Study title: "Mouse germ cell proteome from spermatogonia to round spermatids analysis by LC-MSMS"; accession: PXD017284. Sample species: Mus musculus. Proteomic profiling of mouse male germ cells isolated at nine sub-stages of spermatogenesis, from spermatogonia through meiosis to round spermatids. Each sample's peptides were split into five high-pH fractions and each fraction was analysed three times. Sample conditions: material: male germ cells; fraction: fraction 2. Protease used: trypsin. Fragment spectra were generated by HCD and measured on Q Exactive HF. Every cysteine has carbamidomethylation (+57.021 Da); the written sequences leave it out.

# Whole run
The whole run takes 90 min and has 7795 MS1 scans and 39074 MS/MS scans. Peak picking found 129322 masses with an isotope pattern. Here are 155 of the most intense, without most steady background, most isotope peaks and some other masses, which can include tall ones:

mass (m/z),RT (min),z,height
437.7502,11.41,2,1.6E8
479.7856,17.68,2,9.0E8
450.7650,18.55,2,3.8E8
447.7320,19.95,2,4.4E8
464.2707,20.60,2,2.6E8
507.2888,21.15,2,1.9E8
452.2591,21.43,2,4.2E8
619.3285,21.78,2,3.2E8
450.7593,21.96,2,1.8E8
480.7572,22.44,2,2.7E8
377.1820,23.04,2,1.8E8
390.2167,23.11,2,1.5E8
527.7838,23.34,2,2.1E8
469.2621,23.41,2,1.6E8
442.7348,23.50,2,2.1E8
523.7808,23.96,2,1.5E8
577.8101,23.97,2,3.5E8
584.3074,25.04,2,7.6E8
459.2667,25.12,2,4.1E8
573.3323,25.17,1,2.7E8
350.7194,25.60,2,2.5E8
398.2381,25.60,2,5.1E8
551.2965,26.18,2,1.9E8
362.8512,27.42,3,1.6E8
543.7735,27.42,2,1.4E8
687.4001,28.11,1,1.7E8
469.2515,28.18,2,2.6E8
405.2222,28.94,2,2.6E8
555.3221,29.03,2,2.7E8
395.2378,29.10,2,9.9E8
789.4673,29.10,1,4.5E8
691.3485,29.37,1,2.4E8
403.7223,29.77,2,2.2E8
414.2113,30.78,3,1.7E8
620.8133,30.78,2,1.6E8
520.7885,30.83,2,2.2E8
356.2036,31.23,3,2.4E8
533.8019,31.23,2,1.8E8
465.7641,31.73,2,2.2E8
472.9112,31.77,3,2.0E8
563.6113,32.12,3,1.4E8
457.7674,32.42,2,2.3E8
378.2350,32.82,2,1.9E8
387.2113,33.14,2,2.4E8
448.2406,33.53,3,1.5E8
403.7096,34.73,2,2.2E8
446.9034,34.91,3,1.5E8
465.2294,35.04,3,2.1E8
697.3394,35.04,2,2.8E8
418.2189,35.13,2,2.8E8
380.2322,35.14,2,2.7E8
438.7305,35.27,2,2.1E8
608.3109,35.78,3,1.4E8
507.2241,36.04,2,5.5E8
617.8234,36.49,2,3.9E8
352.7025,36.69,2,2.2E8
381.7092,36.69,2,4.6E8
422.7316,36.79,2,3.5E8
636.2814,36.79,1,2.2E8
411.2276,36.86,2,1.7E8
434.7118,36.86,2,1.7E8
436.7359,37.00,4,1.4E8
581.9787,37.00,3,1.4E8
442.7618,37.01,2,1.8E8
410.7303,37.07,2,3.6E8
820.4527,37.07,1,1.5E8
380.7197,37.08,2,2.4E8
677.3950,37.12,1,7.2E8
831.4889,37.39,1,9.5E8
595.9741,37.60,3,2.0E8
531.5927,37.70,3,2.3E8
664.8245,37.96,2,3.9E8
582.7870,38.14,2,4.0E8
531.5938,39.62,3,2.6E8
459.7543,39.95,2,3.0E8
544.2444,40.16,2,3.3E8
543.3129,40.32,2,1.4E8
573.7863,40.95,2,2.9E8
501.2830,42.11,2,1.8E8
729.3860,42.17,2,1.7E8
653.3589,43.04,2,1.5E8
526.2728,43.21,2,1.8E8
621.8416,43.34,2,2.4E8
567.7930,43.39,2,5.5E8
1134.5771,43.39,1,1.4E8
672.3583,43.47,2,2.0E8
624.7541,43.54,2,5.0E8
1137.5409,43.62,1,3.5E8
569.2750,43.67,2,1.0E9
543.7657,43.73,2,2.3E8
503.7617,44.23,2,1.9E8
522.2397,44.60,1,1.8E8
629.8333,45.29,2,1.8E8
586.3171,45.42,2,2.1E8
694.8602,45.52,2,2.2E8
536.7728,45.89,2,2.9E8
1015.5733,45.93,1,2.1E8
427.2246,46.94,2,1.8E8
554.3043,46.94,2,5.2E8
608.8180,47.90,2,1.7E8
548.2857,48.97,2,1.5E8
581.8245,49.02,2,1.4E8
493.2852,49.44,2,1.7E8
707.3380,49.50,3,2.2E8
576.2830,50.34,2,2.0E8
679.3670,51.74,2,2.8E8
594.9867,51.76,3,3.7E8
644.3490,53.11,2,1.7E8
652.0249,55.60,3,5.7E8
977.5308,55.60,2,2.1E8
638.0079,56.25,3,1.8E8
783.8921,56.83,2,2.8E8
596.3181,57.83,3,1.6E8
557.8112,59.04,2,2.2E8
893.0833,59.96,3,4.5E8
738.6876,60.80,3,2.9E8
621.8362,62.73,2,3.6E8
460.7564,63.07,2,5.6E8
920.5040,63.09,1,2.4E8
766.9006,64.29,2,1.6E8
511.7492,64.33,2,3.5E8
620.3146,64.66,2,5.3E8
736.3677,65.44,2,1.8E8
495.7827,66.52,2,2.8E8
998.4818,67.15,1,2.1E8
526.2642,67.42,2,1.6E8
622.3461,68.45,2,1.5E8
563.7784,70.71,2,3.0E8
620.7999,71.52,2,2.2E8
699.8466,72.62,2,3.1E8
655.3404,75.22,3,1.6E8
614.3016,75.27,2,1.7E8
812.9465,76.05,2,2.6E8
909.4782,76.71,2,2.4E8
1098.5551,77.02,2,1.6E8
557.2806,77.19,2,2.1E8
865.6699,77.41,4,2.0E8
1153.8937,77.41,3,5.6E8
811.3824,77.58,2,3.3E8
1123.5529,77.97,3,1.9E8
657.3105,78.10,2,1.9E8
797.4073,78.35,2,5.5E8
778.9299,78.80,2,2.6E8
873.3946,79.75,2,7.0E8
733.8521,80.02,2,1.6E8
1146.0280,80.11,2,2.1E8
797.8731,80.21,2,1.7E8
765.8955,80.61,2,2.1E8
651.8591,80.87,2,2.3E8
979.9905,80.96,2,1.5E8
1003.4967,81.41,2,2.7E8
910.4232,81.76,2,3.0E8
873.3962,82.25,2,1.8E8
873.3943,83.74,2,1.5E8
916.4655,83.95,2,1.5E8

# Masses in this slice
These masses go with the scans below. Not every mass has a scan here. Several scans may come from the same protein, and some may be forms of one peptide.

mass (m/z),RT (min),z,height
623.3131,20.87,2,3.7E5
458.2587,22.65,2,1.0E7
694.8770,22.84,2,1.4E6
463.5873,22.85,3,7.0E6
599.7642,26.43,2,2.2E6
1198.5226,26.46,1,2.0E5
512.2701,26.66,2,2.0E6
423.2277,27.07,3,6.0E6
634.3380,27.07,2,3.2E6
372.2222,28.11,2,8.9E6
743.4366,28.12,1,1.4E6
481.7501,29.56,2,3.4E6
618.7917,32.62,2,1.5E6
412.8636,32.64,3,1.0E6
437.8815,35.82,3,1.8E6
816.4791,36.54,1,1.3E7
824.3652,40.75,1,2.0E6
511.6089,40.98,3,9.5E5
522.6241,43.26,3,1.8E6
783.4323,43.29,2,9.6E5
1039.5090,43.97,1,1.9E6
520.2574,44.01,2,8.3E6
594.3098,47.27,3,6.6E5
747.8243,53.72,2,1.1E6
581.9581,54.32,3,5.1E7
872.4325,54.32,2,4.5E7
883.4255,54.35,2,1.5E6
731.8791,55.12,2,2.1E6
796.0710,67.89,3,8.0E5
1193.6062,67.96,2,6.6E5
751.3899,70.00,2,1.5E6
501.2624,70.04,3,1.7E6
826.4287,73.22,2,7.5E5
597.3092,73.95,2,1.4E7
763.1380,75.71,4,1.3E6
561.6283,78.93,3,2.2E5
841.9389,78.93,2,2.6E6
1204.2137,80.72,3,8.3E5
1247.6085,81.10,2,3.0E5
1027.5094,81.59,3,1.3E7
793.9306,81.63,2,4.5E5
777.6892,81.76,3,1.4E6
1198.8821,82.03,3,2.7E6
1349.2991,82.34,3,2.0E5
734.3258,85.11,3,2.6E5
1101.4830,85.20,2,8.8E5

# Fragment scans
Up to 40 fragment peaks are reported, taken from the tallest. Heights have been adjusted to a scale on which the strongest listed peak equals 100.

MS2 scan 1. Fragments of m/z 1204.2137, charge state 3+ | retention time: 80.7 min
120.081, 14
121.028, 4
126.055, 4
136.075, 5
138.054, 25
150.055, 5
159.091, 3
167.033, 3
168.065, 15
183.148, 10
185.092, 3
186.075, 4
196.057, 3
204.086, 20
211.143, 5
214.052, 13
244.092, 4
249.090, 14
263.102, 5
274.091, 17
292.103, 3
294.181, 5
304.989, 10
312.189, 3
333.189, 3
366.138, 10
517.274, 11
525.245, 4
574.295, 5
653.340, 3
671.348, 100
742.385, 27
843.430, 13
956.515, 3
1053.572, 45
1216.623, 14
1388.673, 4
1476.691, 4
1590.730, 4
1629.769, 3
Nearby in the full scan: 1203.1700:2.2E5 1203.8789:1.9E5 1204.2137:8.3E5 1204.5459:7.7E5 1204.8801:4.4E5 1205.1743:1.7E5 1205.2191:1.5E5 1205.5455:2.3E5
Best match: TM[+15.9949]SNSEIIQHLTEEFNEDSGDYPLTAPGPSWK picked at isotope +1
Confidence in the match: 85%
Source protein: Cohesin subunit SA-3 (Stag3, O70576)
Peaks accounted for: y2 (333.19), y4 (517.27), y5 (574.30), y6 (671.35), y7 (742.39), y8 (843.43), y9 (956.52), y10 (1053.57), y11 (1216.62), y13 (1388.67), y15 (1590.73), b2 (249.09), y6-H2O (653.34), b2-CH4SO (185.09), internal PL-CO (183.15), internal PL (211.14), internal NE (244.09), internal PLT-H2O (294.18), internal PLT (312.19), internal PGPSW (525.25), imm. F (120.08), imm. Y (136.08), imm. W (159.09)

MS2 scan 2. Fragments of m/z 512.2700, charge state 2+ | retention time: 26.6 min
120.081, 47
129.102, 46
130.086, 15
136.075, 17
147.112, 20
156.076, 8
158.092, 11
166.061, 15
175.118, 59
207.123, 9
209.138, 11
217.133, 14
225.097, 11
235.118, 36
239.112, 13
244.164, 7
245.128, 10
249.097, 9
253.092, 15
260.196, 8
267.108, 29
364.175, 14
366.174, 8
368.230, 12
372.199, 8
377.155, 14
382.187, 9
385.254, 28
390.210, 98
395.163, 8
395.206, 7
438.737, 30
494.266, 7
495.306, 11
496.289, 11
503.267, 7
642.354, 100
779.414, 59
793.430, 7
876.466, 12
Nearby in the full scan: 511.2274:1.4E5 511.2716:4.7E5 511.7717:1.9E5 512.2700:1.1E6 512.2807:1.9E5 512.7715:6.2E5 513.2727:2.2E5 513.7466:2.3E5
Best match: FPHEQPLR
Confidence in the match: 99%
Source protein: Large ribosomal subunit protein mL38 (Mrpl38, Q8K2M0)
Peaks accounted for: y1 (175.12), y3 (385.25), y5 (642.35), y6 (779.41), y6²⁺ (390.21), y7 (876.47), y7²⁺ (438.74), b2 (245.13), b3 (382.19), y1-NH3 (158.09), y3-NH3 (368.23), y4-H2O (495.31), y4-NH3 (496.29), b3-H2O (364.18), a2 (217.13), p-H2O²⁺ (503.27), internal PH-CO (207.12), internal PH (235.12), internal HE-CO (239.11), internal HE-H2O (249.10), internal HE (267.11), imm. F (120.08)

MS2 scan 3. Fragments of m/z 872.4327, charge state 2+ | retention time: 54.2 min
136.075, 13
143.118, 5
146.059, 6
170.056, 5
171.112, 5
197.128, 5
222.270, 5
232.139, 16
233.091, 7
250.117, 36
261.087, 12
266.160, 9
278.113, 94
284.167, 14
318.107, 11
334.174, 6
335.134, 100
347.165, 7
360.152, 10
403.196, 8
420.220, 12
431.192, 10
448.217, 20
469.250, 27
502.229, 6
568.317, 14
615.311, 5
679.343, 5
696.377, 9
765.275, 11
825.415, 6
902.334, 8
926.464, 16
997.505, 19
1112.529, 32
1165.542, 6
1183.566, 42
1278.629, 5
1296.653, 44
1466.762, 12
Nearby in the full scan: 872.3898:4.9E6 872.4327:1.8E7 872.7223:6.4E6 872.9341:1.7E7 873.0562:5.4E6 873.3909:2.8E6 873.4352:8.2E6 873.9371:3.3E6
Best match: NYGILADATEQVGQHK
Confidence in the match: 99%
Source protein: Apoptosis inhibitor 5 (Api5, O35841)
Peaks accounted for: y2 (284.17), y4 (469.25), y5 (568.32), y6 (696.38), y7 (825.42), y8 (926.46), y9 (997.51), y10 (1112.53), y11 (1183.57), y12 (1296.65), y14 (1466.76), b2 (278.11), b3 (335.13), b4 (448.22), y2-H2O (266.16), y6-NH3 (679.34), y12-H2O (1278.63), b2-NH3 (261.09), b3-NH3 (318.11), b4-NH3 (431.19), b6-NH3 (615.31), a2 (250.12), a4 (420.22), internal GI-CO (143.12), internal GI (171.11), internal YGI (334.17), imm. Y (136.08)

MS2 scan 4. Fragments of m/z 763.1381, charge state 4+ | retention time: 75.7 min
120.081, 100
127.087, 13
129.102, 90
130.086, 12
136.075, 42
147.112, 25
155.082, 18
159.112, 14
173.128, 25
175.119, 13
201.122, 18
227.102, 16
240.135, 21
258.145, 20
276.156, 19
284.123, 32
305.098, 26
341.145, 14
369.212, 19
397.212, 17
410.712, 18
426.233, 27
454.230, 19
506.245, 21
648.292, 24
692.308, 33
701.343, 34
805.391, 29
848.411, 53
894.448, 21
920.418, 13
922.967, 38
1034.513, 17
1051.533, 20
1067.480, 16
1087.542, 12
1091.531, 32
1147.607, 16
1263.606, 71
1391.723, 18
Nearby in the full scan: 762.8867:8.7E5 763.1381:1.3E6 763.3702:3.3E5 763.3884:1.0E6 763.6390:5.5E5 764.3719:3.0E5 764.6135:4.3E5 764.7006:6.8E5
Best match: SLKEENFVASVGPEGIKPVFDLGETEEK picked at isotope +1
Confidence in the match: 99%
Source protein: a variant or close relative of MAP kinase-activating death domain protein (Madd, Q80U28)
Peaks accounted for: y1 (147.11), y2 (276.16), y4 (506.25), y6 (692.31), y7 (805.39), y8 (920.42), y9 (1067.48), y11 (1263.61), y16²⁺ (894.45), y17²⁺ (922.97), y20²⁺ (1051.53), b2 (201.12), b6 (701.34), b7 (848.41), y1-H2O (129.10), y1-NH3 (130.09), y2-H2O (258.15), b10-H2O (1087.54), a2 (173.13), internal GP-CO (127.09), internal GP (155.08), internal PE (227.10), internal GPE (284.12), internal GPEG (341.15), imm. F (120.08)

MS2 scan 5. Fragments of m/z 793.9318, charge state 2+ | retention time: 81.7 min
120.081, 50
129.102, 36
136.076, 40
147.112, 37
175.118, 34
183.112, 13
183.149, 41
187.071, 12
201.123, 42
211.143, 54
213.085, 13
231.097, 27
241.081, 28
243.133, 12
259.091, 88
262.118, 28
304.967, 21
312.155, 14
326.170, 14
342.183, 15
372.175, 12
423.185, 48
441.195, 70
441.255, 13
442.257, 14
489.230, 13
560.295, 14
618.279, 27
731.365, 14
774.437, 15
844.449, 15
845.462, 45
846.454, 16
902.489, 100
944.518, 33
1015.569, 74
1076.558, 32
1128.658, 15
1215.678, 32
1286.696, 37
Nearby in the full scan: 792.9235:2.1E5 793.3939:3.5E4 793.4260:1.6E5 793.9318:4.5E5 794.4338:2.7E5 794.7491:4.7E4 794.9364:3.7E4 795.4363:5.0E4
Best match: EEISILGATLNDLAK
Confidence in the match: 99%
Source protein: Testis-specific gene 10 protein (Tsga10, Q6NY15)
Peaks accounted for: y1 (147.11), y5 (560.30), y7 (774.44), y8 (845.46), y9 (902.49), y10 (1015.57), y11 (1128.66), y12 (1215.68), b2 (259.09), b3 (372.18), y1-H2O (129.10), y2-NH3 (201.12), b2-H2O (241.08), b4-H2O (441.20), a2 (231.10), internal EI (243.13)

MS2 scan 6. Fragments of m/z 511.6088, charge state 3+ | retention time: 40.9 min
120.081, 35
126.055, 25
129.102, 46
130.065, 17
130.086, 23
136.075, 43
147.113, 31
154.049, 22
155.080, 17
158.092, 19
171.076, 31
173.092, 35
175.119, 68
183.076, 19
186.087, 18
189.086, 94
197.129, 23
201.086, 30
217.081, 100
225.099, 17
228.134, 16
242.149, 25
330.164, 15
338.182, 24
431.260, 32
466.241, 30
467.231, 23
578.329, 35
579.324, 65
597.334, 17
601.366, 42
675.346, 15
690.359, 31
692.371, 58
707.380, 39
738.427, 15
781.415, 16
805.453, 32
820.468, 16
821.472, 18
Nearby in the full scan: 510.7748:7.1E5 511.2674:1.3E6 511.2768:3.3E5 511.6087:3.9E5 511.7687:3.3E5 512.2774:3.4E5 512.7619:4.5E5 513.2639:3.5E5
Best match: HSELINTHAELLR
Confidence in the match: 90%
Source protein: Huntingtin-interacting protein 1-related protein (Hip1r, Q9JKY5)
Peaks accounted for: y1 (175.12), y5 (601.37), y6 (738.43), b2 (225.10), b4 (467.23), y1-NH3 (158.09), y7-H2O (821.47)

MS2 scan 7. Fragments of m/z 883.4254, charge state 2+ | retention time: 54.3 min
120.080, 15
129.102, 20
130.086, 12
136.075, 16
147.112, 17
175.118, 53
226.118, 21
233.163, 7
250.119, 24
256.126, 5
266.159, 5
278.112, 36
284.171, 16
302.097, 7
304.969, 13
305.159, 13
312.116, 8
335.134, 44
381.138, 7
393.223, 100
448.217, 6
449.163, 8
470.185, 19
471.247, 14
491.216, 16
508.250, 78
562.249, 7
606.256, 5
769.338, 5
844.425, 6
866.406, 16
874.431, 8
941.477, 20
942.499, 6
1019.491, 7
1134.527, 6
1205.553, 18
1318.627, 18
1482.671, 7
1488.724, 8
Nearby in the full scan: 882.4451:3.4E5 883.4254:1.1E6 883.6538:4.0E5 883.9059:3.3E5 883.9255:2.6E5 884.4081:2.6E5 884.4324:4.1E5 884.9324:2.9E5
Relative to scan 3, the neutral mass is about 21.99 Da heavier. Shared peaks include that scan's b2, b3, b4 and y2. Moved by the same mass: that scan's y9 to 1019.49, y10 to 1134.53, y11 to 1205.55, y12 to 1318.63, y14 to 1488.72.
Best match: NYGILADATEQVGQHK plus a sodium ion in place of a proton (+21.982 Da), site not determined
Confidence in the match: 90%
Source protein: Apoptosis inhibitor 5 (Api5, O35841)
Peaks accounted for: y1 (147.11), y2 (284.17), y9 (1019.49), y10 (1134.53), y11 (1205.55), y12 (1318.63), y14 (1488.72), b2 (278.11), b3 (335.13), b4 (448.22), b14 (1482.67), y1-H2O (129.10), y1-NH3 (130.09), y2-H2O (266.16), a2 (250.12), p-H2O²⁺ (874.43), internal TE[+21.9819]Q (381.14), imm. Y (136.08)

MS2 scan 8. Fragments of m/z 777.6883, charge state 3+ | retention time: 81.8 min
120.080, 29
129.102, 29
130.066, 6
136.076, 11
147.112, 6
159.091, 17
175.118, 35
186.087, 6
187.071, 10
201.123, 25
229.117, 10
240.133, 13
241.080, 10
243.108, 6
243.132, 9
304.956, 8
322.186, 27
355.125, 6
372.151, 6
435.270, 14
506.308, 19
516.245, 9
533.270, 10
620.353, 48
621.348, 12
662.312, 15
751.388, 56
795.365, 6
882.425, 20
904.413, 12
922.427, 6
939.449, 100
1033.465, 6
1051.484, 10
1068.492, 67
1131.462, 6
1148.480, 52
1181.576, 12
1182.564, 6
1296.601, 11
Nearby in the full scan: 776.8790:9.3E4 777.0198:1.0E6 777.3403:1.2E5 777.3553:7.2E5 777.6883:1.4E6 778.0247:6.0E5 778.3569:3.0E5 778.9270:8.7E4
Best match: KEFQENQEDIEGMMNAIFR picked at isotope +2
Confidence in the match: 99%
Source protein: Cohesin subunit SA-3 (Stag3, O70576)
Peaks accounted for: y1 (175.12), y2 (322.19), y3 (435.27), y4 (506.31), y5 (620.35), y6 (751.39), y7 (882.43), y8 (939.45), y9 (1068.49), y10 (1181.58), y11 (1296.60), b4 (533.27), b5 (662.31), b7 (904.41), b9 (1148.48), y8-NH3 (922.43), b2-H2O (240.13), b4-NH3 (516.25), b9-NH3 (1131.46), internal NA (186.09), internal EG (187.07), internal DI-CO (201.12), internal DI (229.12), internal NQ (243.11), internal IE (243.13), internal QEN (372.15), imm. F (120.08)

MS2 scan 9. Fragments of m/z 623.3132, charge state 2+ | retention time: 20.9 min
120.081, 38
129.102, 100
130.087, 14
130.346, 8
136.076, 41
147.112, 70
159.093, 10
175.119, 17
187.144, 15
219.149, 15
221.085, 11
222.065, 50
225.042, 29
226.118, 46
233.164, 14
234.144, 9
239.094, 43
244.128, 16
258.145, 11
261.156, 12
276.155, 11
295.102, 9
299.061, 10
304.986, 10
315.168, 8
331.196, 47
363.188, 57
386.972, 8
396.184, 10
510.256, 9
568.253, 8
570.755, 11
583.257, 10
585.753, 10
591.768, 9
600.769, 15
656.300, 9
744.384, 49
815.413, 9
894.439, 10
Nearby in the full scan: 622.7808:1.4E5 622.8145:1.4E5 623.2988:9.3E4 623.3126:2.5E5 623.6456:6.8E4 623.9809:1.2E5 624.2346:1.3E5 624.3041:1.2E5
Best match: KDWAPQSTPSK picked at isotope +1
Confidence in the match: 99%
Source protein: Aryl hydrocarbon receptor (Ahr, P30561)
Peaks accounted for: y1 (147.11), y2 (234.14), y3 (331.20), y7 (744.38), b2 (244.13), y1-H2O (129.10), y1-NH3 (130.09), y6-H2O²⁺ (315.17), b2-H2O (226.12), imm. W (159.09)

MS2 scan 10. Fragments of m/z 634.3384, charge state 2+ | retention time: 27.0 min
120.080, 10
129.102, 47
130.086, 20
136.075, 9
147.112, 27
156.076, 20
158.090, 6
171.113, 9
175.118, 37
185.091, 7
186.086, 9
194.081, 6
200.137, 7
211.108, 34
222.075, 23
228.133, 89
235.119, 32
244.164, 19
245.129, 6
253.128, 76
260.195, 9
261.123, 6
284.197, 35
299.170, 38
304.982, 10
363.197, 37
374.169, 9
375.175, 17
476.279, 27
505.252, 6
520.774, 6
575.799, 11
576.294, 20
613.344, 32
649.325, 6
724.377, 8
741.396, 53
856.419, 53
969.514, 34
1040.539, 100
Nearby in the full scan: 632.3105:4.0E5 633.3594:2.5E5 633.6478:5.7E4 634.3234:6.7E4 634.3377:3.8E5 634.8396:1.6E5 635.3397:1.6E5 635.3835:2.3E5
Best match: VQALDQHLSTR
Confidence in the match: 99%
Source protein: Cysteine--tRNA ligase, cytoplasmic (Cars1, Q9ER72)
Peaks accounted for: y1 (175.12), y3 (363.20), y4 (476.28), y5 (613.34), y6 (741.40), y7 (856.42), y8 (969.51), y9 (1040.54), y9²⁺ (520.77), b2 (228.13), b3 (299.17), y1-NH3 (158.09), y6-NH3 (724.38), y10-H2O²⁺ (575.80), y10-NH3²⁺ (576.29), b2-NH3 (211.11), a2 (200.14)

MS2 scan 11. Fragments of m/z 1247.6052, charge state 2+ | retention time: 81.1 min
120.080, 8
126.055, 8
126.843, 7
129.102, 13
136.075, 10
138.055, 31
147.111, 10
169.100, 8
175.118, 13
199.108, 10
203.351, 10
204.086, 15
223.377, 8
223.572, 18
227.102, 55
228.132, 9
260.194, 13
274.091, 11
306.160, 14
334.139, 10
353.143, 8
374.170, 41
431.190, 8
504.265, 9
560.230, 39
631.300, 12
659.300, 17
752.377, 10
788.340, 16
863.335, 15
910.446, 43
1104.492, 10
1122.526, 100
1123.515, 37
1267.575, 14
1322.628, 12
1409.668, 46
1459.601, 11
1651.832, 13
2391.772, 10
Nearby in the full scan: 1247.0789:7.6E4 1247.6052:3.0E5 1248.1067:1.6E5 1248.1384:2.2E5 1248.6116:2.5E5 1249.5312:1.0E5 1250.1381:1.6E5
Best match: ALPEFGEVEISSLPDGTTFEDIK
Confidence in the match: 90%
Source protein: Transcription factor RFX3 (Rfx3, P48381)
Peaks accounted for: y1 (147.11), y2 (260.19), y4 (504.27), y6 (752.38), y8 (910.45), y10 (1122.53), y12 (1322.63), y13 (1409.67), y15 (1651.83), y1-H2O (129.10), y10-H2O (1104.49), internal EFG (334.14), internal PEF (374.17), internal PEFG (431.19), internal PEFGE (560.23), internal PEFGEV (659.30), imm. F (120.08)

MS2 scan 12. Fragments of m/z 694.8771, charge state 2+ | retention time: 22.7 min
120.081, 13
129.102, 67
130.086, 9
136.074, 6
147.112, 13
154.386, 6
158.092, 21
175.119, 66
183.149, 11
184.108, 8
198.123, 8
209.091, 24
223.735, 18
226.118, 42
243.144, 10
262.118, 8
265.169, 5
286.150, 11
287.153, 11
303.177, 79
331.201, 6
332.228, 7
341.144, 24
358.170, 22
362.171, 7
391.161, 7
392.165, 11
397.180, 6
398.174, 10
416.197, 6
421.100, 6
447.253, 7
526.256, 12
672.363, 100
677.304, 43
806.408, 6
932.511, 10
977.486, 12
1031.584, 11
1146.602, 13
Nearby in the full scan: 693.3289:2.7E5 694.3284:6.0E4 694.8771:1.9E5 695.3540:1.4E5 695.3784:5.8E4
Best match: NKDVFIPQDGKK
Confidence in the match: 99%
Source protein: Cysteine--tRNA ligase, cytoplasmic (Cars1, Q9ER72)
Peaks accounted for: y1 (147.11), y3 (332.23), y4 (447.25), y6 (672.36), y8 (932.51), y9 (1031.58), y10 (1146.60), b2 (243.14), b3 (358.17), y1-H2O (129.10), y1-NH3 (130.09), b2-NH3 (226.12), b3-NH3 (341.14), internal DVF (362.17), internal PQDGK (526.26), imm. F (120.08)

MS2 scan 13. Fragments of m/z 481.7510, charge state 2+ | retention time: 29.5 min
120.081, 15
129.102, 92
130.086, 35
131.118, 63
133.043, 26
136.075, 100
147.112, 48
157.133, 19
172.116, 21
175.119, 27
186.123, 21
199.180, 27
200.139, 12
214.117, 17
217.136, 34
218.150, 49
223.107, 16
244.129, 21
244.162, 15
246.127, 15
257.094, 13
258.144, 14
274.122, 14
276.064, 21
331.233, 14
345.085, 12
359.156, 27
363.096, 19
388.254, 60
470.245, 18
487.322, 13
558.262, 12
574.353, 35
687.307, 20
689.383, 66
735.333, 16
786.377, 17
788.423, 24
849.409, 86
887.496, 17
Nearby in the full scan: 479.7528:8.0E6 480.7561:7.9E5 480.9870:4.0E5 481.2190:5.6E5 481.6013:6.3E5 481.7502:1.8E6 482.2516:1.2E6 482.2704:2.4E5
Best match: ICDSVGLAK
Confidence in the match: 99%
Source protein: DCC-interacting protein 13-alpha (Appl1, Q8K3H0)
Peaks accounted for: y1 (147.11), y2 (218.15), y3 (331.23), y4 (388.25), y5 (487.32), y5²⁺ (244.16), y6 (574.35), y7 (689.38), y8 (849.41), b2 (274.12), y1-H2O (129.10), y1-NH3 (130.09), y2-H2O (200.14), a2 (246.13), internal SVG (244.13), internal CDS-H2O (345.09), internal DSVG (359.16), internal CDS (363.10), imm. C(cam) (133.04)

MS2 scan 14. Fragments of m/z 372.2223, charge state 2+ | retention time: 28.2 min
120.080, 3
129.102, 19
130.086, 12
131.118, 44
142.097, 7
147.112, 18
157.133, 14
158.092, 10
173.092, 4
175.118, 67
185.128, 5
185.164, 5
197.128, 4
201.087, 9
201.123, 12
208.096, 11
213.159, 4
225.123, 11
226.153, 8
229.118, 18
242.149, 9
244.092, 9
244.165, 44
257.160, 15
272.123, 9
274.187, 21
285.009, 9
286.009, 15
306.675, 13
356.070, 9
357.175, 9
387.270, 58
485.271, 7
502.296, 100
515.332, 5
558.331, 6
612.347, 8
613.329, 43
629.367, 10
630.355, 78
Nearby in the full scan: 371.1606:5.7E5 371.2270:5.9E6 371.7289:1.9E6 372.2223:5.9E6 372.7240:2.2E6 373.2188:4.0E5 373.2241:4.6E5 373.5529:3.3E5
Best match: LAGDIVR
Confidence in the match: 99%
Source protein: Isoform 2 of Calpain-15 (Capn15, Q9JLG8-2) (or a close relative)
Peaks accounted for: y1 (175.12), y2 (274.19), y3 (387.27), y4 (502.30), y6 (630.36), b2 (185.13), b3 (242.15), b4 (357.18), y1-NH3 (158.09), y2-NH3 (257.16), y4-NH3 (485.27), y6-H2O (612.35), y6-NH3 (613.33), y6-H2O²⁺ (306.68), a2 (157.13), internal IV-CO (185.16), internal DI-CO (201.12), internal IV (213.16), internal DI (229.12), internal AGD (244.09)

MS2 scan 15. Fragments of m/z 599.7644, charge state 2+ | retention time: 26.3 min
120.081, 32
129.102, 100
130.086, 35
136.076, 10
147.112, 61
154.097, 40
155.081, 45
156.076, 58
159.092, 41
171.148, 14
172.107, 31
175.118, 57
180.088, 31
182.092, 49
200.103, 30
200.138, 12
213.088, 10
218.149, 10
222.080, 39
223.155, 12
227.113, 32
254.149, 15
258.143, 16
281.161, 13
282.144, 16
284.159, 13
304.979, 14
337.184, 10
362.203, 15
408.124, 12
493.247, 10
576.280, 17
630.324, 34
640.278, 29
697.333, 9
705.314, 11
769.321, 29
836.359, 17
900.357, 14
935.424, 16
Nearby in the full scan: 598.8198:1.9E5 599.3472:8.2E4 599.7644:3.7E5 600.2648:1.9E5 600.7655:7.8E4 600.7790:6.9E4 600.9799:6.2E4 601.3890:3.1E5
Best match: QAVMEM[+15.9949]MSQK
Confidence in the match: 85%
Could also be: QAVMEMM[+15.9949]SQK [15%]
Source protein: Prefoldin subunit 5 (Pfdn5, Q9WU28)
Peaks accounted for under the best match: y1 (147.11), y3 (362.20), y4 (493.25), y5 (640.28), y6 (769.32), y7 (900.36), b2 (200.10), y1-H2O (129.10), y1-NH3 (130.09), y2-NH3 (258.14), y5-CH4SO (576.28), y7-CH4SO (836.36), y8-CH4SO (935.42), b2-H2O (182.09), b3-H2O (281.16), b3-NH3 (282.14), a2 (172.11), internal MEM[+15.9949] (408.12)

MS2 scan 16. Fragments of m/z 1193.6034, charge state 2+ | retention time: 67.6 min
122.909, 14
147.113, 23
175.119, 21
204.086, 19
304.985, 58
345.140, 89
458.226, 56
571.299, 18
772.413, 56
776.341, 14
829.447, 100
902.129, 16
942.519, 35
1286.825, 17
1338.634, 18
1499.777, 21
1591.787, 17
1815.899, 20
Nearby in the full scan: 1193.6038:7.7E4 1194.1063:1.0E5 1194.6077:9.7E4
Best match: SEQLLSTQGDASQVIGPLTEGQK
Confidence in the match: 90%
Source protein: Conserved oligomeric Golgi complex subunit 5 (Cog5, Q8C0L8)
Peaks accounted for: y1 (147.11), y7 (772.41), y8 (829.45), y9 (942.52), y15 (1499.78), y18 (1815.90), b3 (345.14), b4 (458.23), b5 (571.30)

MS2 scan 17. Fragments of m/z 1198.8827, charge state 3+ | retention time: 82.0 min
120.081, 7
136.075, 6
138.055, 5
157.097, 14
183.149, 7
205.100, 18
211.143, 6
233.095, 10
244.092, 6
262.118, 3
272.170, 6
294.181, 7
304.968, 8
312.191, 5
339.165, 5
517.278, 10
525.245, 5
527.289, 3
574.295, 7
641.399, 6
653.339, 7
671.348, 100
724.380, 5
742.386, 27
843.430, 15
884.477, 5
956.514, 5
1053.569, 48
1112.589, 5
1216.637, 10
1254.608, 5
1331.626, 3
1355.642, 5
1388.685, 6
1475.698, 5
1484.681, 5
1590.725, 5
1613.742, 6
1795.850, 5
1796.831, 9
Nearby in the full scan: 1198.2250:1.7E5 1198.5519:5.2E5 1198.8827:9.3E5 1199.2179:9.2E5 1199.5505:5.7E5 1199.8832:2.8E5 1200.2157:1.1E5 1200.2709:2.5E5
Best match: TMSNSEIIQHLTEEFNEDSGDYPLTAPGPSWK picked at isotope +1
Confidence in the match: 98%
Source protein: Cohesin subunit SA-3 (Stag3, O70576)
Peaks accounted for: y4 (517.28), y5 (574.30), y6 (671.35), y7 (742.39), y8 (843.43), y9 (956.51), y10 (1053.57), y10²⁺ (527.29), y11 (1216.64), y13 (1388.69), y14 (1475.70), y15 (1590.73), b2 (233.10), b11 (1254.61), b12 (1355.64), b13 (1484.68), b14 (1613.74), y6-H2O (653.34), y7-H2O (724.38), a2 (205.10), internal PL-CO (183.15), internal PL (211.14), internal NE (244.09), internal FN (262.12), internal PLT-H2O (294.18), internal PLT (312.19), internal PGPS (339.17), internal PGPSW (525.25), imm. F (120.08), imm. Y (136.08)

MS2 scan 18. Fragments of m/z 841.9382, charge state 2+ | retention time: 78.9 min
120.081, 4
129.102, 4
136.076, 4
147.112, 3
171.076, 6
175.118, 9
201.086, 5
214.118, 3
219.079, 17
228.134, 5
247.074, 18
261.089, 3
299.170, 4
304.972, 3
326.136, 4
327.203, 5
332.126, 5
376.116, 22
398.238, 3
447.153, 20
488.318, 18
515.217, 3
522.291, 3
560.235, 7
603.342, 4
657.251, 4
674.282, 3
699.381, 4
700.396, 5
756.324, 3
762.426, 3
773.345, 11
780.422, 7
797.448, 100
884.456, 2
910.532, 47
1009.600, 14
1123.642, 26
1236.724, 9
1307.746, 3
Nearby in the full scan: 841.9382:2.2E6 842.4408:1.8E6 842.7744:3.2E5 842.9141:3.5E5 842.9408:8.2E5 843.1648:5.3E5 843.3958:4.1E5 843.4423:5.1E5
Best match: DMEALNVLPPDVLTR
Confidence in the match: 99%
Source protein: Cysteine--tRNA ligase, cytoplasmic (Cars1, Q9ER72)
Peaks accounted for: y1 (175.12), y4 (488.32), y5 (603.34), y6 (700.40), y7 (797.45), y8 (910.53), y9 (1009.60), y10 (1123.64), y11 (1236.72), b2 (247.07), b3 (376.12), b4 (447.15), b5 (560.24), b6 (674.28), b7 (773.35), y7-NH3 (780.42), b6-NH3 (657.25), b7-NH3 (756.32), a2 (219.08), internal EA (201.09), internal NV (214.12), internal LN (228.13), internal ME (261.09), internal ALN (299.17), internal LNV (327.20), internal MEA (332.13), internal ALNV (398.24), internal PPDVL (522.29)

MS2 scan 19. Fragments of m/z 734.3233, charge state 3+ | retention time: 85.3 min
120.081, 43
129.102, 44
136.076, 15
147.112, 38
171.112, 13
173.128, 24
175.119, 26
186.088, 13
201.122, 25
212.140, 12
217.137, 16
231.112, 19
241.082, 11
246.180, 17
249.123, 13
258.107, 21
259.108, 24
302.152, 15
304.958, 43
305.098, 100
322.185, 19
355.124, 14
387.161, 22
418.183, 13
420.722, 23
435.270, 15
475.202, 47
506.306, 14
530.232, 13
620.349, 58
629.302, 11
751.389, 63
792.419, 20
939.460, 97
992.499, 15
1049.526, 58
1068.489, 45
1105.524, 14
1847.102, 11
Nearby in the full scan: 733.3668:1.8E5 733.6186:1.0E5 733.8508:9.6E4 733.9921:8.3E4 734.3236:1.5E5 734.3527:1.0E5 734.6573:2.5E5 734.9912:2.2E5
Best match: EFQENQEDIEGMMNAIFR
Confidence in the match: 90%
Source protein: Cohesin subunit SA-3 (Stag3, O70576)
Peaks accounted for: y1 (175.12), y2 (322.19), y3 (435.27), y4 (506.31), y5 (620.35), y6 (751.39), y8 (939.46), y9 (1068.49), b2-H2O (259.11), b3-H2O (387.16), a2 (249.12), imm. F (120.08)

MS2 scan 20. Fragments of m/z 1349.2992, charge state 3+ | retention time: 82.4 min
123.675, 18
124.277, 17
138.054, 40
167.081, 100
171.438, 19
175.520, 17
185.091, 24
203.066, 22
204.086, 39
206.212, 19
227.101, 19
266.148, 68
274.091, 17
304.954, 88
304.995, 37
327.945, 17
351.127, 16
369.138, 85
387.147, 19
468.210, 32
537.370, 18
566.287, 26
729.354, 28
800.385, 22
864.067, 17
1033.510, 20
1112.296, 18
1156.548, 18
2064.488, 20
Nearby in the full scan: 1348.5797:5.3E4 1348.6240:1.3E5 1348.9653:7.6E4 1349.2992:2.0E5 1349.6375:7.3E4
Best match: DSPSVPEPEGSQSNDELVKQEMLVQYLQDAYGFSQK picked at isotope +3
Confidence in the match: 60%
Source protein: Condensin complex subunit 1 (Ncapd2, Q8K2Z4), if the peptide is right
Peaks accounted for: y5 (566.29), y6 (729.35), y7 (800.39), y10 (1156.55), b2 (203.07), b4 (387.15), b4-H2O (369.14)

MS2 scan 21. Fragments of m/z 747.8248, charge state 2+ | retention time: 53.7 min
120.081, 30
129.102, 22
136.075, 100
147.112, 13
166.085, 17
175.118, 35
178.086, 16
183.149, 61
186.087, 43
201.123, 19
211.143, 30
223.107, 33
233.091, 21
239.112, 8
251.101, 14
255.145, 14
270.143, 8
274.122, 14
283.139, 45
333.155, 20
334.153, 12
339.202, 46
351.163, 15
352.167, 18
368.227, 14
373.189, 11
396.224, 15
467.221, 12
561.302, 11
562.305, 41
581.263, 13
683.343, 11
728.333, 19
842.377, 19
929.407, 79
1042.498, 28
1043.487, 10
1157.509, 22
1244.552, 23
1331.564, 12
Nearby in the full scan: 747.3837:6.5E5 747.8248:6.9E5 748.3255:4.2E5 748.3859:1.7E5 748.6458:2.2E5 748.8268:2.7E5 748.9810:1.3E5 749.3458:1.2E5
Best match: YSSN[+0.9840]LSNFNYER
Confidence in the match: 98%
Source protein: Apoptosis inhibitor 5 (Api5, O35841)
Peaks accounted for: y1 (175.12), y3 (467.22), y4 (581.26), y5 (728.33), y6 (842.38), y7 (929.41), y8 (1042.50), y9 (1157.51), y10 (1244.55), y11 (1331.56), b2 (251.10), b2-H2O (233.09), a2 (223.11), internal LS (201.12), imm. F (120.08), imm. Y (136.08)

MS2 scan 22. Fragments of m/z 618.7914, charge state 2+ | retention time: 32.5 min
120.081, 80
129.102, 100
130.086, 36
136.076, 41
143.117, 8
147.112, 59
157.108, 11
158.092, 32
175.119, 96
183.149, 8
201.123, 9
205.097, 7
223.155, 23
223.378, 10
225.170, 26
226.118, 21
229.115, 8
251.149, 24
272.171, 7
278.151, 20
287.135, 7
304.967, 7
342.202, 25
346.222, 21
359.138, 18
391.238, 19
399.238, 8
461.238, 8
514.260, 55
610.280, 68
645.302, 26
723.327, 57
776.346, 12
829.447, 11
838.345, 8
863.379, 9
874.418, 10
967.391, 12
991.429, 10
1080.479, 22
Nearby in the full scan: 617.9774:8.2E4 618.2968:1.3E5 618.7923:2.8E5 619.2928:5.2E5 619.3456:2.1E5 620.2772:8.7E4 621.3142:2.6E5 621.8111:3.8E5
Best match: RIEDMMSQAR
Confidence in the match: 99%
Source protein: Huntingtin-interacting protein 1-related protein (Hip1r, Q9JKY5)
Peaks accounted for: y1 (175.12), y4 (461.24), y6 (723.33), y7 (838.35), y8 (967.39), y9 (1080.48), b3 (399.24), b4 (514.26), b5 (645.30), b6 (776.35), b7 (863.38), b8 (991.43), y1-H2O (157.11), y1-NH3 (158.09), p-NH3²⁺ (610.28), internal SQA (287.14)

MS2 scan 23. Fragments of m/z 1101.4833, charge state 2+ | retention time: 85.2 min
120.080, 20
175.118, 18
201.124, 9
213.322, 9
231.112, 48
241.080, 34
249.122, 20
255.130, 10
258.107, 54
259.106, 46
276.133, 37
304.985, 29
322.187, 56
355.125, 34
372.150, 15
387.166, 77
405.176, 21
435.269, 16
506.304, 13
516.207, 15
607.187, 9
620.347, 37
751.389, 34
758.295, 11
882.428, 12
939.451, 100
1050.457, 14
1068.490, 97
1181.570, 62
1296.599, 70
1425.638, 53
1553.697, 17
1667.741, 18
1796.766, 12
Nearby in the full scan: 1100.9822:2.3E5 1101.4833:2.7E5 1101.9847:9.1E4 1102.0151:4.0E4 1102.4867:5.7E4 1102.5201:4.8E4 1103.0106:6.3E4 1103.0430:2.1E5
Best match: EFQENQEDIEGMMNAIFR picked at isotope +1
Confidence in the match: 99%
Source protein: Cohesin subunit SA-3 (Stag3, O70576)
Peaks accounted for: y1 (175.12), y2 (322.19), y3 (435.27), y4 (506.30), y5 (620.35), y6 (751.39), y7 (882.43), y8 (939.45), y9 (1068.49), y10 (1181.57), y11 (1296.60), y12 (1425.64), y13 (1553.70), y14 (1667.74), y15 (1796.77), b3 (405.18), b2-H2O (259.11), b3-H2O (387.17), b4-H2O (516.21), a2 (249.12), internal QE (258.11), internal FQ (276.13), internal QEN (372.15), imm. F (120.08)

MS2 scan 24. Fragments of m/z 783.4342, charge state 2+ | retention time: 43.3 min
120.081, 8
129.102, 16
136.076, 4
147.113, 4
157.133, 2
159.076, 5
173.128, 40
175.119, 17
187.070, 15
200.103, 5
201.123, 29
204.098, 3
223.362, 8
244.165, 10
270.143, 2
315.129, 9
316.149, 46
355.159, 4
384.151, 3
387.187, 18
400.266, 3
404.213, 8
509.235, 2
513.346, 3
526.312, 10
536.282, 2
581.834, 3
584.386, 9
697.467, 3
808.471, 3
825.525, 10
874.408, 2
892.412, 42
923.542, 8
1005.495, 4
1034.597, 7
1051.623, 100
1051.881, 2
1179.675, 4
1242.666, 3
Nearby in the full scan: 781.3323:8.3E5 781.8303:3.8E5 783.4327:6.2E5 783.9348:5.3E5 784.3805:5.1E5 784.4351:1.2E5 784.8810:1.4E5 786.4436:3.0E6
Best match: SLDAQPEQLALRPK
Confidence in the match: 99%
Source protein: Apoptosis-inducing factor 3 (Aifm3, Q3TY86)
Peaks accounted for: y1 (147.11), y2 (244.17), y3 (400.27), y4 (513.35), y5 (584.39), y6 (697.47), y7 (825.53), y9 (1051.62), y9²⁺ (526.31), y10 (1179.68), b2 (201.12), b3 (316.15), b4 (387.19), y1-H2O (129.10), y9-NH3 (1034.60), y10-NH3²⁺ (581.83), a2 (173.13), internal DA-CO (159.08), internal DA (187.07), internal AQ (200.10), internal DAQ (315.13), internal QPE (355.16)

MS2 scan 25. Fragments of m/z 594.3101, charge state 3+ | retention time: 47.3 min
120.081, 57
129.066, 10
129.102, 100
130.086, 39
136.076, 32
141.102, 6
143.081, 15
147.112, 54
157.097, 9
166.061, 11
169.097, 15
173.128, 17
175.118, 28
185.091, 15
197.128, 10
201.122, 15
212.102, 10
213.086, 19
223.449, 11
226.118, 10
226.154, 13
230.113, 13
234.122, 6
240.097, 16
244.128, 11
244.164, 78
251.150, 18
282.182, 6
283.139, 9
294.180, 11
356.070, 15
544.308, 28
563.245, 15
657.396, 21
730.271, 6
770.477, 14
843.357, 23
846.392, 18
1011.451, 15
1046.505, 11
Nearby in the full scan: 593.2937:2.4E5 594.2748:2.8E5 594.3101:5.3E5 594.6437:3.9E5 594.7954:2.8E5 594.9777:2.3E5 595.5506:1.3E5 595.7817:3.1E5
Best match: IHN[+0.9840]NTFDPALIGDKPK
Confidence in the match: 45%
Could also be: IHNN[+0.9840]TFDPALIGDKPK [45%]
Source protein: MAP kinase-activating death domain protein (Madd, Q80U28)
Peaks accounted for under the best match: y1 (147.11), y2 (244.16), y5 (544.31), y6 (657.40), y7 (770.48), b2 (251.15), b7 (843.36), b9 (1011.45), y1-H2O (129.10), y1-NH3 (130.09), y2-H2O (226.15), internal PA-CO (141.10), internal PA (169.10), internal DP-CO (185.09), internal DP (213.09), internal DK (244.13), internal PAL (282.18), imm. F (120.08)

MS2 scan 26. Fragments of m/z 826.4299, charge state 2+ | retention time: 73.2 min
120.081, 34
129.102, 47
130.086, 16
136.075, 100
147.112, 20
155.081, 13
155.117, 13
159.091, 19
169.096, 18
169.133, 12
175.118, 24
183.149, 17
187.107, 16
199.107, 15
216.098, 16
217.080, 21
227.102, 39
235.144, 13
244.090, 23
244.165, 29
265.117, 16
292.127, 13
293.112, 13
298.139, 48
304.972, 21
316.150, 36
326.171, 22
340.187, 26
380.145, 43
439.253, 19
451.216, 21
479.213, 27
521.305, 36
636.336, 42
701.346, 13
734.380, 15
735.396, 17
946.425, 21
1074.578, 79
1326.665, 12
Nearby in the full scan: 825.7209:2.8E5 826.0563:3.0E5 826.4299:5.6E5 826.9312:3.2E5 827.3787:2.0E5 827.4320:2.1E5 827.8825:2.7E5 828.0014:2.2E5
Best match: VSEYVPEIVN[+0.9840]FVQK
Confidence in the match: 98%
Source protein: Cysteine--tRNA ligase, cytoplasmic (Cars1, Q9ER72)
Peaks accounted for: y1 (147.11), y4 (521.31), y5 (636.34), y6 (735.40), y9 (1074.58), b2 (187.11), b3 (316.15), b4 (479.21), y1-H2O (129.10), y1-NH3 (130.09), b2-H2O (169.10), b3-H2O (298.14), a4 (451.22), internal PE-CO (199.11), internal SE (217.08), internal PE (227.10), internal EY-CO (265.12), internal EY (293.11), internal VPE (326.17), internal PEI (340.19), internal SEY (380.15), internal VPEI (439.25), internal PEIVN[+0.9840]F (701.35), imm. F (120.08), imm. Y (136.08)

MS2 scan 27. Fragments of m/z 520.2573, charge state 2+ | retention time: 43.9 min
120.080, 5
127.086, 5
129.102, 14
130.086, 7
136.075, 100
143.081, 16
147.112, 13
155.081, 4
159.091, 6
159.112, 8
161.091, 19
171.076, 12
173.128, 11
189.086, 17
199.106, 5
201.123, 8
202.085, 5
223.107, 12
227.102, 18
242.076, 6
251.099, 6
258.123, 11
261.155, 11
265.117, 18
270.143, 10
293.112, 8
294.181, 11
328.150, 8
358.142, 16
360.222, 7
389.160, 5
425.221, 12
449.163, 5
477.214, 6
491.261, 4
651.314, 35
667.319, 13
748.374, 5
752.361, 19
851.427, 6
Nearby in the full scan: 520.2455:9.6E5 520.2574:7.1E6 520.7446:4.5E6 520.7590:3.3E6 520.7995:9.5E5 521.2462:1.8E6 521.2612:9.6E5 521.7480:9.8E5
Best match: STVTPEMFK
Confidence in the match: 99%
Source protein: Cohesin subunit SA-3 (Stag3, O70576)
Peaks accounted for: y1 (147.11), y2 (294.18), y3 (425.22), y5 (651.31), y6 (752.36), y7 (851.43), b2 (189.09), y1-H2O (129.10), y1-NH3 (130.09), b2-H2O (171.08), b3-H2O (270.14), a2 (161.09), internal TPE (328.15), internal PEM (358.14), imm. F (120.08)

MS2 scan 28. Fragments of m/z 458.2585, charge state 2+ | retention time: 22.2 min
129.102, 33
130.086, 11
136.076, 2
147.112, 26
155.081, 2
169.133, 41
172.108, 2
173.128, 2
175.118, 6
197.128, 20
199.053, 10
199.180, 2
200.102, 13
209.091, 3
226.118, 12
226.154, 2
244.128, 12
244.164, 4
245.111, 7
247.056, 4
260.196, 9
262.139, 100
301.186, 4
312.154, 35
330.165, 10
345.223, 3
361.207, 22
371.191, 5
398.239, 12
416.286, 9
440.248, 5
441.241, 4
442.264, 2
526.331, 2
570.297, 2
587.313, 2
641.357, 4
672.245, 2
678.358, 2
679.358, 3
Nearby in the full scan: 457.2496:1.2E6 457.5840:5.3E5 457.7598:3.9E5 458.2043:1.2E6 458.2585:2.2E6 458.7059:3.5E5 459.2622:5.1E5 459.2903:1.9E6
Best match: KPSLDDLK
Confidence in the match: 90%
Source protein: Probable E3 ubiquitin-protein ligase HERC4 (Herc4, Q6PAV2)
Peaks accounted for: y1 (147.11), y2 (260.20), b2 (226.15), y1-H2O (129.10), y1-NH3 (130.09)

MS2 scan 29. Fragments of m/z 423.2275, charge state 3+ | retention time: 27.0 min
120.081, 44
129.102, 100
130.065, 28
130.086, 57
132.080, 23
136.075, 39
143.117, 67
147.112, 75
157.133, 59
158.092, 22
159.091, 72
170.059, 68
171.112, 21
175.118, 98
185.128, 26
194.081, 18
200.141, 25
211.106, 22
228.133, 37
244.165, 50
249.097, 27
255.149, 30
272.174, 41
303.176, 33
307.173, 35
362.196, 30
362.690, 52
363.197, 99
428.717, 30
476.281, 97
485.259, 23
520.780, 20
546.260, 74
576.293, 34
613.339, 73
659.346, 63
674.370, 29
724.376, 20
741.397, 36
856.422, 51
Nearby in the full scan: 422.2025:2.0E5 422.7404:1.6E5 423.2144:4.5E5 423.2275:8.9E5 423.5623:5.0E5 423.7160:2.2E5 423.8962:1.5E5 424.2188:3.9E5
The same neutral mass as scan 10, at another charge and at about the same time. The peaks in common include that scan's b2, y1, y3, y4, y5, y6, y7 and y9²⁺.
Best match: VQALDQHLSTR
Confidence in the match: 99%
Source protein: Cysteine--tRNA ligase, cytoplasmic (Cars1, Q9ER72)
Peaks accounted for: y1 (175.12), y3 (363.20), y4 (476.28), y5 (613.34), y5²⁺ (307.17), y6 (741.40), y7 (856.42), y7²⁺ (428.72), y8²⁺ (485.26), y9²⁺ (520.78), b2 (228.13), y1-NH3 (158.09), y6-NH3 (724.38), y6-H2O²⁺ (362.20), y6-NH3²⁺ (362.69), y10-NH3²⁺ (576.29), b2-NH3 (211.11), a2 (200.14), internal AL-CO (157.13), internal AL (185.13)

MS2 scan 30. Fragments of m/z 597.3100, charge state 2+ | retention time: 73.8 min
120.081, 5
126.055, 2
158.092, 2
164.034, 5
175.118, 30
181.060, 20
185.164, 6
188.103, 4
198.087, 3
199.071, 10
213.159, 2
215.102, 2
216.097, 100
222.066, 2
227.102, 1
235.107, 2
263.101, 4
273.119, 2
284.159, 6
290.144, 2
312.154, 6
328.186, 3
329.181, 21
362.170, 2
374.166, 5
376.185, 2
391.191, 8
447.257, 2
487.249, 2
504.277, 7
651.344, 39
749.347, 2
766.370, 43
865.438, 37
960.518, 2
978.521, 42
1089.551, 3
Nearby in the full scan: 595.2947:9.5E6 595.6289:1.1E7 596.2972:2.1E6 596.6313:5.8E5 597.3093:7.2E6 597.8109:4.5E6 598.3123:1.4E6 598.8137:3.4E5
Best match: SQLVDFLTDR
Confidence in the match: 99%
Source protein: Cohesin subunit SA-3 (Stag3, O70576)
Peaks accounted for: y1 (175.12), y2 (290.14), y3 (391.19), y4 (504.28), y5 (651.34), y6 (766.37), y7 (865.44), y8 (978.52), b2 (216.10), b3 (329.18), y1-NH3 (158.09), y2-NH3 (273.12), y3-NH3 (374.17), y4-NH3 (487.25), y6-NH3 (749.35), y8-H2O (960.52), y9-NH3 (1089.55), b2-H2O (198.09), b2-NH3 (199.07), b3-NH3 (312.15), a2 (188.10), internal LV-CO (185.16), internal LV (213.16), internal VD (215.10), internal DF-CO (235.11), internal DF (263.10), internal LVD (328.19), internal VDF (362.17), internal DFL (376.19), imm. F (120.08)

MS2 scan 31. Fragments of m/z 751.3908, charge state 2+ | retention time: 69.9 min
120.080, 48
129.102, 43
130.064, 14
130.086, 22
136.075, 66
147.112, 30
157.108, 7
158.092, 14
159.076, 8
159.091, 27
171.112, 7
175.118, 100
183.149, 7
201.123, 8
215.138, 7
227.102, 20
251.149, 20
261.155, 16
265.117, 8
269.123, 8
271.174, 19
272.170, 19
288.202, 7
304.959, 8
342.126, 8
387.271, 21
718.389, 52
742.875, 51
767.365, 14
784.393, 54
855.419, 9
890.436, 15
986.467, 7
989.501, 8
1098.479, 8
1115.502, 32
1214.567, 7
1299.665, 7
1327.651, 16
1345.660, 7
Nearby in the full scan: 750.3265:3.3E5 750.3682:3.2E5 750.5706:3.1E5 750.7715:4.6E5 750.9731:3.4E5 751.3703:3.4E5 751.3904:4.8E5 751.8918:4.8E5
Best match: RENIVGDAMEVLR
Confidence in the match: 99%
Source protein: Probable E3 ubiquitin-protein ligase HERC4 (Herc4, Q6PAV2)
Peaks accounted for: y1 (175.12), y2 (288.20), y3 (387.27), y6 (718.39), y8 (890.44), y9 (989.50), y12 (1345.66), b7 (784.39), b8 (855.42), b9 (986.47), b10 (1115.50), b11 (1214.57), b12 (1327.65), y1-H2O (157.11), y1-NH3 (158.09), y2-NH3 (271.17), b2-NH3 (269.12), b7-NH3 (767.37), b10-NH3 (1098.48), a12 (1299.67), p-NH3²⁺ (742.88)

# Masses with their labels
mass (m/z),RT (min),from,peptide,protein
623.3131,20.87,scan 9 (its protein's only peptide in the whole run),KDWAPQSTPSK picked at isotope +1,Ahr (rests on one peptide)
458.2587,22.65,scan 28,KPSLDDLK,Herc4
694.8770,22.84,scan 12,NKDVFIPQDGKK,Cars1
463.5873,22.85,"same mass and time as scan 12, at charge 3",NKDVFIPQDGKK,Cars1
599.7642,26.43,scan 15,QAVMEM[+15.9949]MSQK (site uncertain),Pfdn5
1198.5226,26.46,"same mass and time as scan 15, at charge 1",QAVMEM[+15.9949]MSQK (site uncertain),Pfdn5
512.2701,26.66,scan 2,FPHEQPLR,Mrpl38
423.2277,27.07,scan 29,VQALDQHLSTR,Cars1
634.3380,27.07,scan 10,VQALDQHLSTR,Cars1
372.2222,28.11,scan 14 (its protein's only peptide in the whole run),LAGDIVR,Capn15 (or a close relative) (rests on one peptide)
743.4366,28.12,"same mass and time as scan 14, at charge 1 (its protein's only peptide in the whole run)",LAGDIVR,Capn15 (or a close relative) (rests on one peptide)
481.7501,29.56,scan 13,ICDSVGLAK,Appl1
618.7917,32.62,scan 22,RIEDMMSQAR,Hip1r
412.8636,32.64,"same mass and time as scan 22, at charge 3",RIEDMMSQAR,Hip1r
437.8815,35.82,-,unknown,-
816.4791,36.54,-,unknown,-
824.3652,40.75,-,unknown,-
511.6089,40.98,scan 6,HSELINTHAELLR,Hip1r
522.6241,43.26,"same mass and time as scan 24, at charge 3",SLDAQPEQLALRPK,Aifm3
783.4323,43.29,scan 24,SLDAQPEQLALRPK,Aifm3
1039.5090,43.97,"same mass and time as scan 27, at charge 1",STVTPEMFK,Stag3
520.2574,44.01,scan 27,STVTPEMFK,Stag3
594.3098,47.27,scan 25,IHN[+0.9840]NTFDPALIGDKPK (site uncertain),Madd
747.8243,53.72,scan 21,YSSN[+0.9840]LSNFNYER,Api5
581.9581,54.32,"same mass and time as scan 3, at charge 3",NYGILADATEQVGQHK,Api5
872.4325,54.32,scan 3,NYGILADATEQVGQHK,Api5
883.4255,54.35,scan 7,NYGILADATEQVGQHK with a sodium ion in place of a proton (+21.982 Da); the site is not settled,Api5
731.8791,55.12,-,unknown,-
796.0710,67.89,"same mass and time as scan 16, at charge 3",SEQLLSTQGDASQVIGPLTEGQK,Cog5
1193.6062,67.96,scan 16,SEQLLSTQGDASQVIGPLTEGQK,Cog5
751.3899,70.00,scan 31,RENIVGDAMEVLR,Herc4
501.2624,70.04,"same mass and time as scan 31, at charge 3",RENIVGDAMEVLR,Herc4
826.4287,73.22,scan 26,VSEYVPEIVN[+0.9840]FVQK,Cars1
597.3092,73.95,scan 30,SQLVDFLTDR,Stag3
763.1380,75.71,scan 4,SLKEENFVASVGPEGIKPVFDLGETEEK picked at isotope +1,a variant or close relative of Madd
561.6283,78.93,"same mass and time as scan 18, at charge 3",DMEALNVLPPDVLTR,Cars1
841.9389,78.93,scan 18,DMEALNVLPPDVLTR,Cars1
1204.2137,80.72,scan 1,TM[+15.9949]SNSEIIQHLTEEFNEDSGDYPLTAPGPSWK picked at isotope +1,Stag3
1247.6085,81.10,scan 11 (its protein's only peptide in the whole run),ALPEFGEVEISSLPDGTTFEDIK,Rfx3 (rests on one peptide)
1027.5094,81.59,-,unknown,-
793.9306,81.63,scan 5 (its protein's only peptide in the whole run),EEISILGATLNDLAK,Tsga10 (rests on one peptide)
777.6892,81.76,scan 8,KEFQENQEDIEGMMNAIFR picked at isotope +2,Stag3
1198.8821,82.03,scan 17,TMSNSEIIQHLTEEFNEDSGDYPLTAPGPSWK picked at isotope +1,Stag3
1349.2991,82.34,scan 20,DSPSVPEPEGSQSNDELVKQEMLVQYLQDAYGFSQK picked at isotope +3 (uncertain),"Ncapd2, if the peptide is right"
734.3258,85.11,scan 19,EFQENQEDIEGMMNAIFR,Stag3
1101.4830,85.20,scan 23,EFQENQEDIEGMMNAIFR picked at isotope +1,Stag3

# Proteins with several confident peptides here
- Scans 1, 8, 17, 19, 23, 27 and 30: 5 peptides of Cohesin subunit SA-3 (Stag3, O70576). These scans cover residues 160-200, 303-321 and 683-692 of its 1240 residues.
- Scans 3, 7 and 21: 2 peptides of Apoptosis inhibitor 5 (Api5, O35841). These scans cover residues 10-25 and 488-499 of its 504 residues.
- Scans 4 and 25: 2 peptides of MAP kinase-activating death domain protein (Madd, Q80U28) or of its close relatives.
- Scans 6 and 22: 2 peptides of Huntingtin-interacting protein 1-related protein (Hip1r, Q9JKY5). These scans cover residues 454-466 and 800-809 of its 1068 residues.
- Scans 10, 12, 18, 26 and 29: 4 peptides of Cysteine--tRNA ligase, cytoplasmic (Cars1, Q9ER72). These scans cover residues 25-35, 121-132 and 309-337 of its 831 residues.
- Scans 28 and 31: 2 peptides of Probable E3 ubiquitin-protein ligase HERC4 (Herc4, Q6PAV2). These scans cover residues 715-727 and 828-835 of its 1057 residues.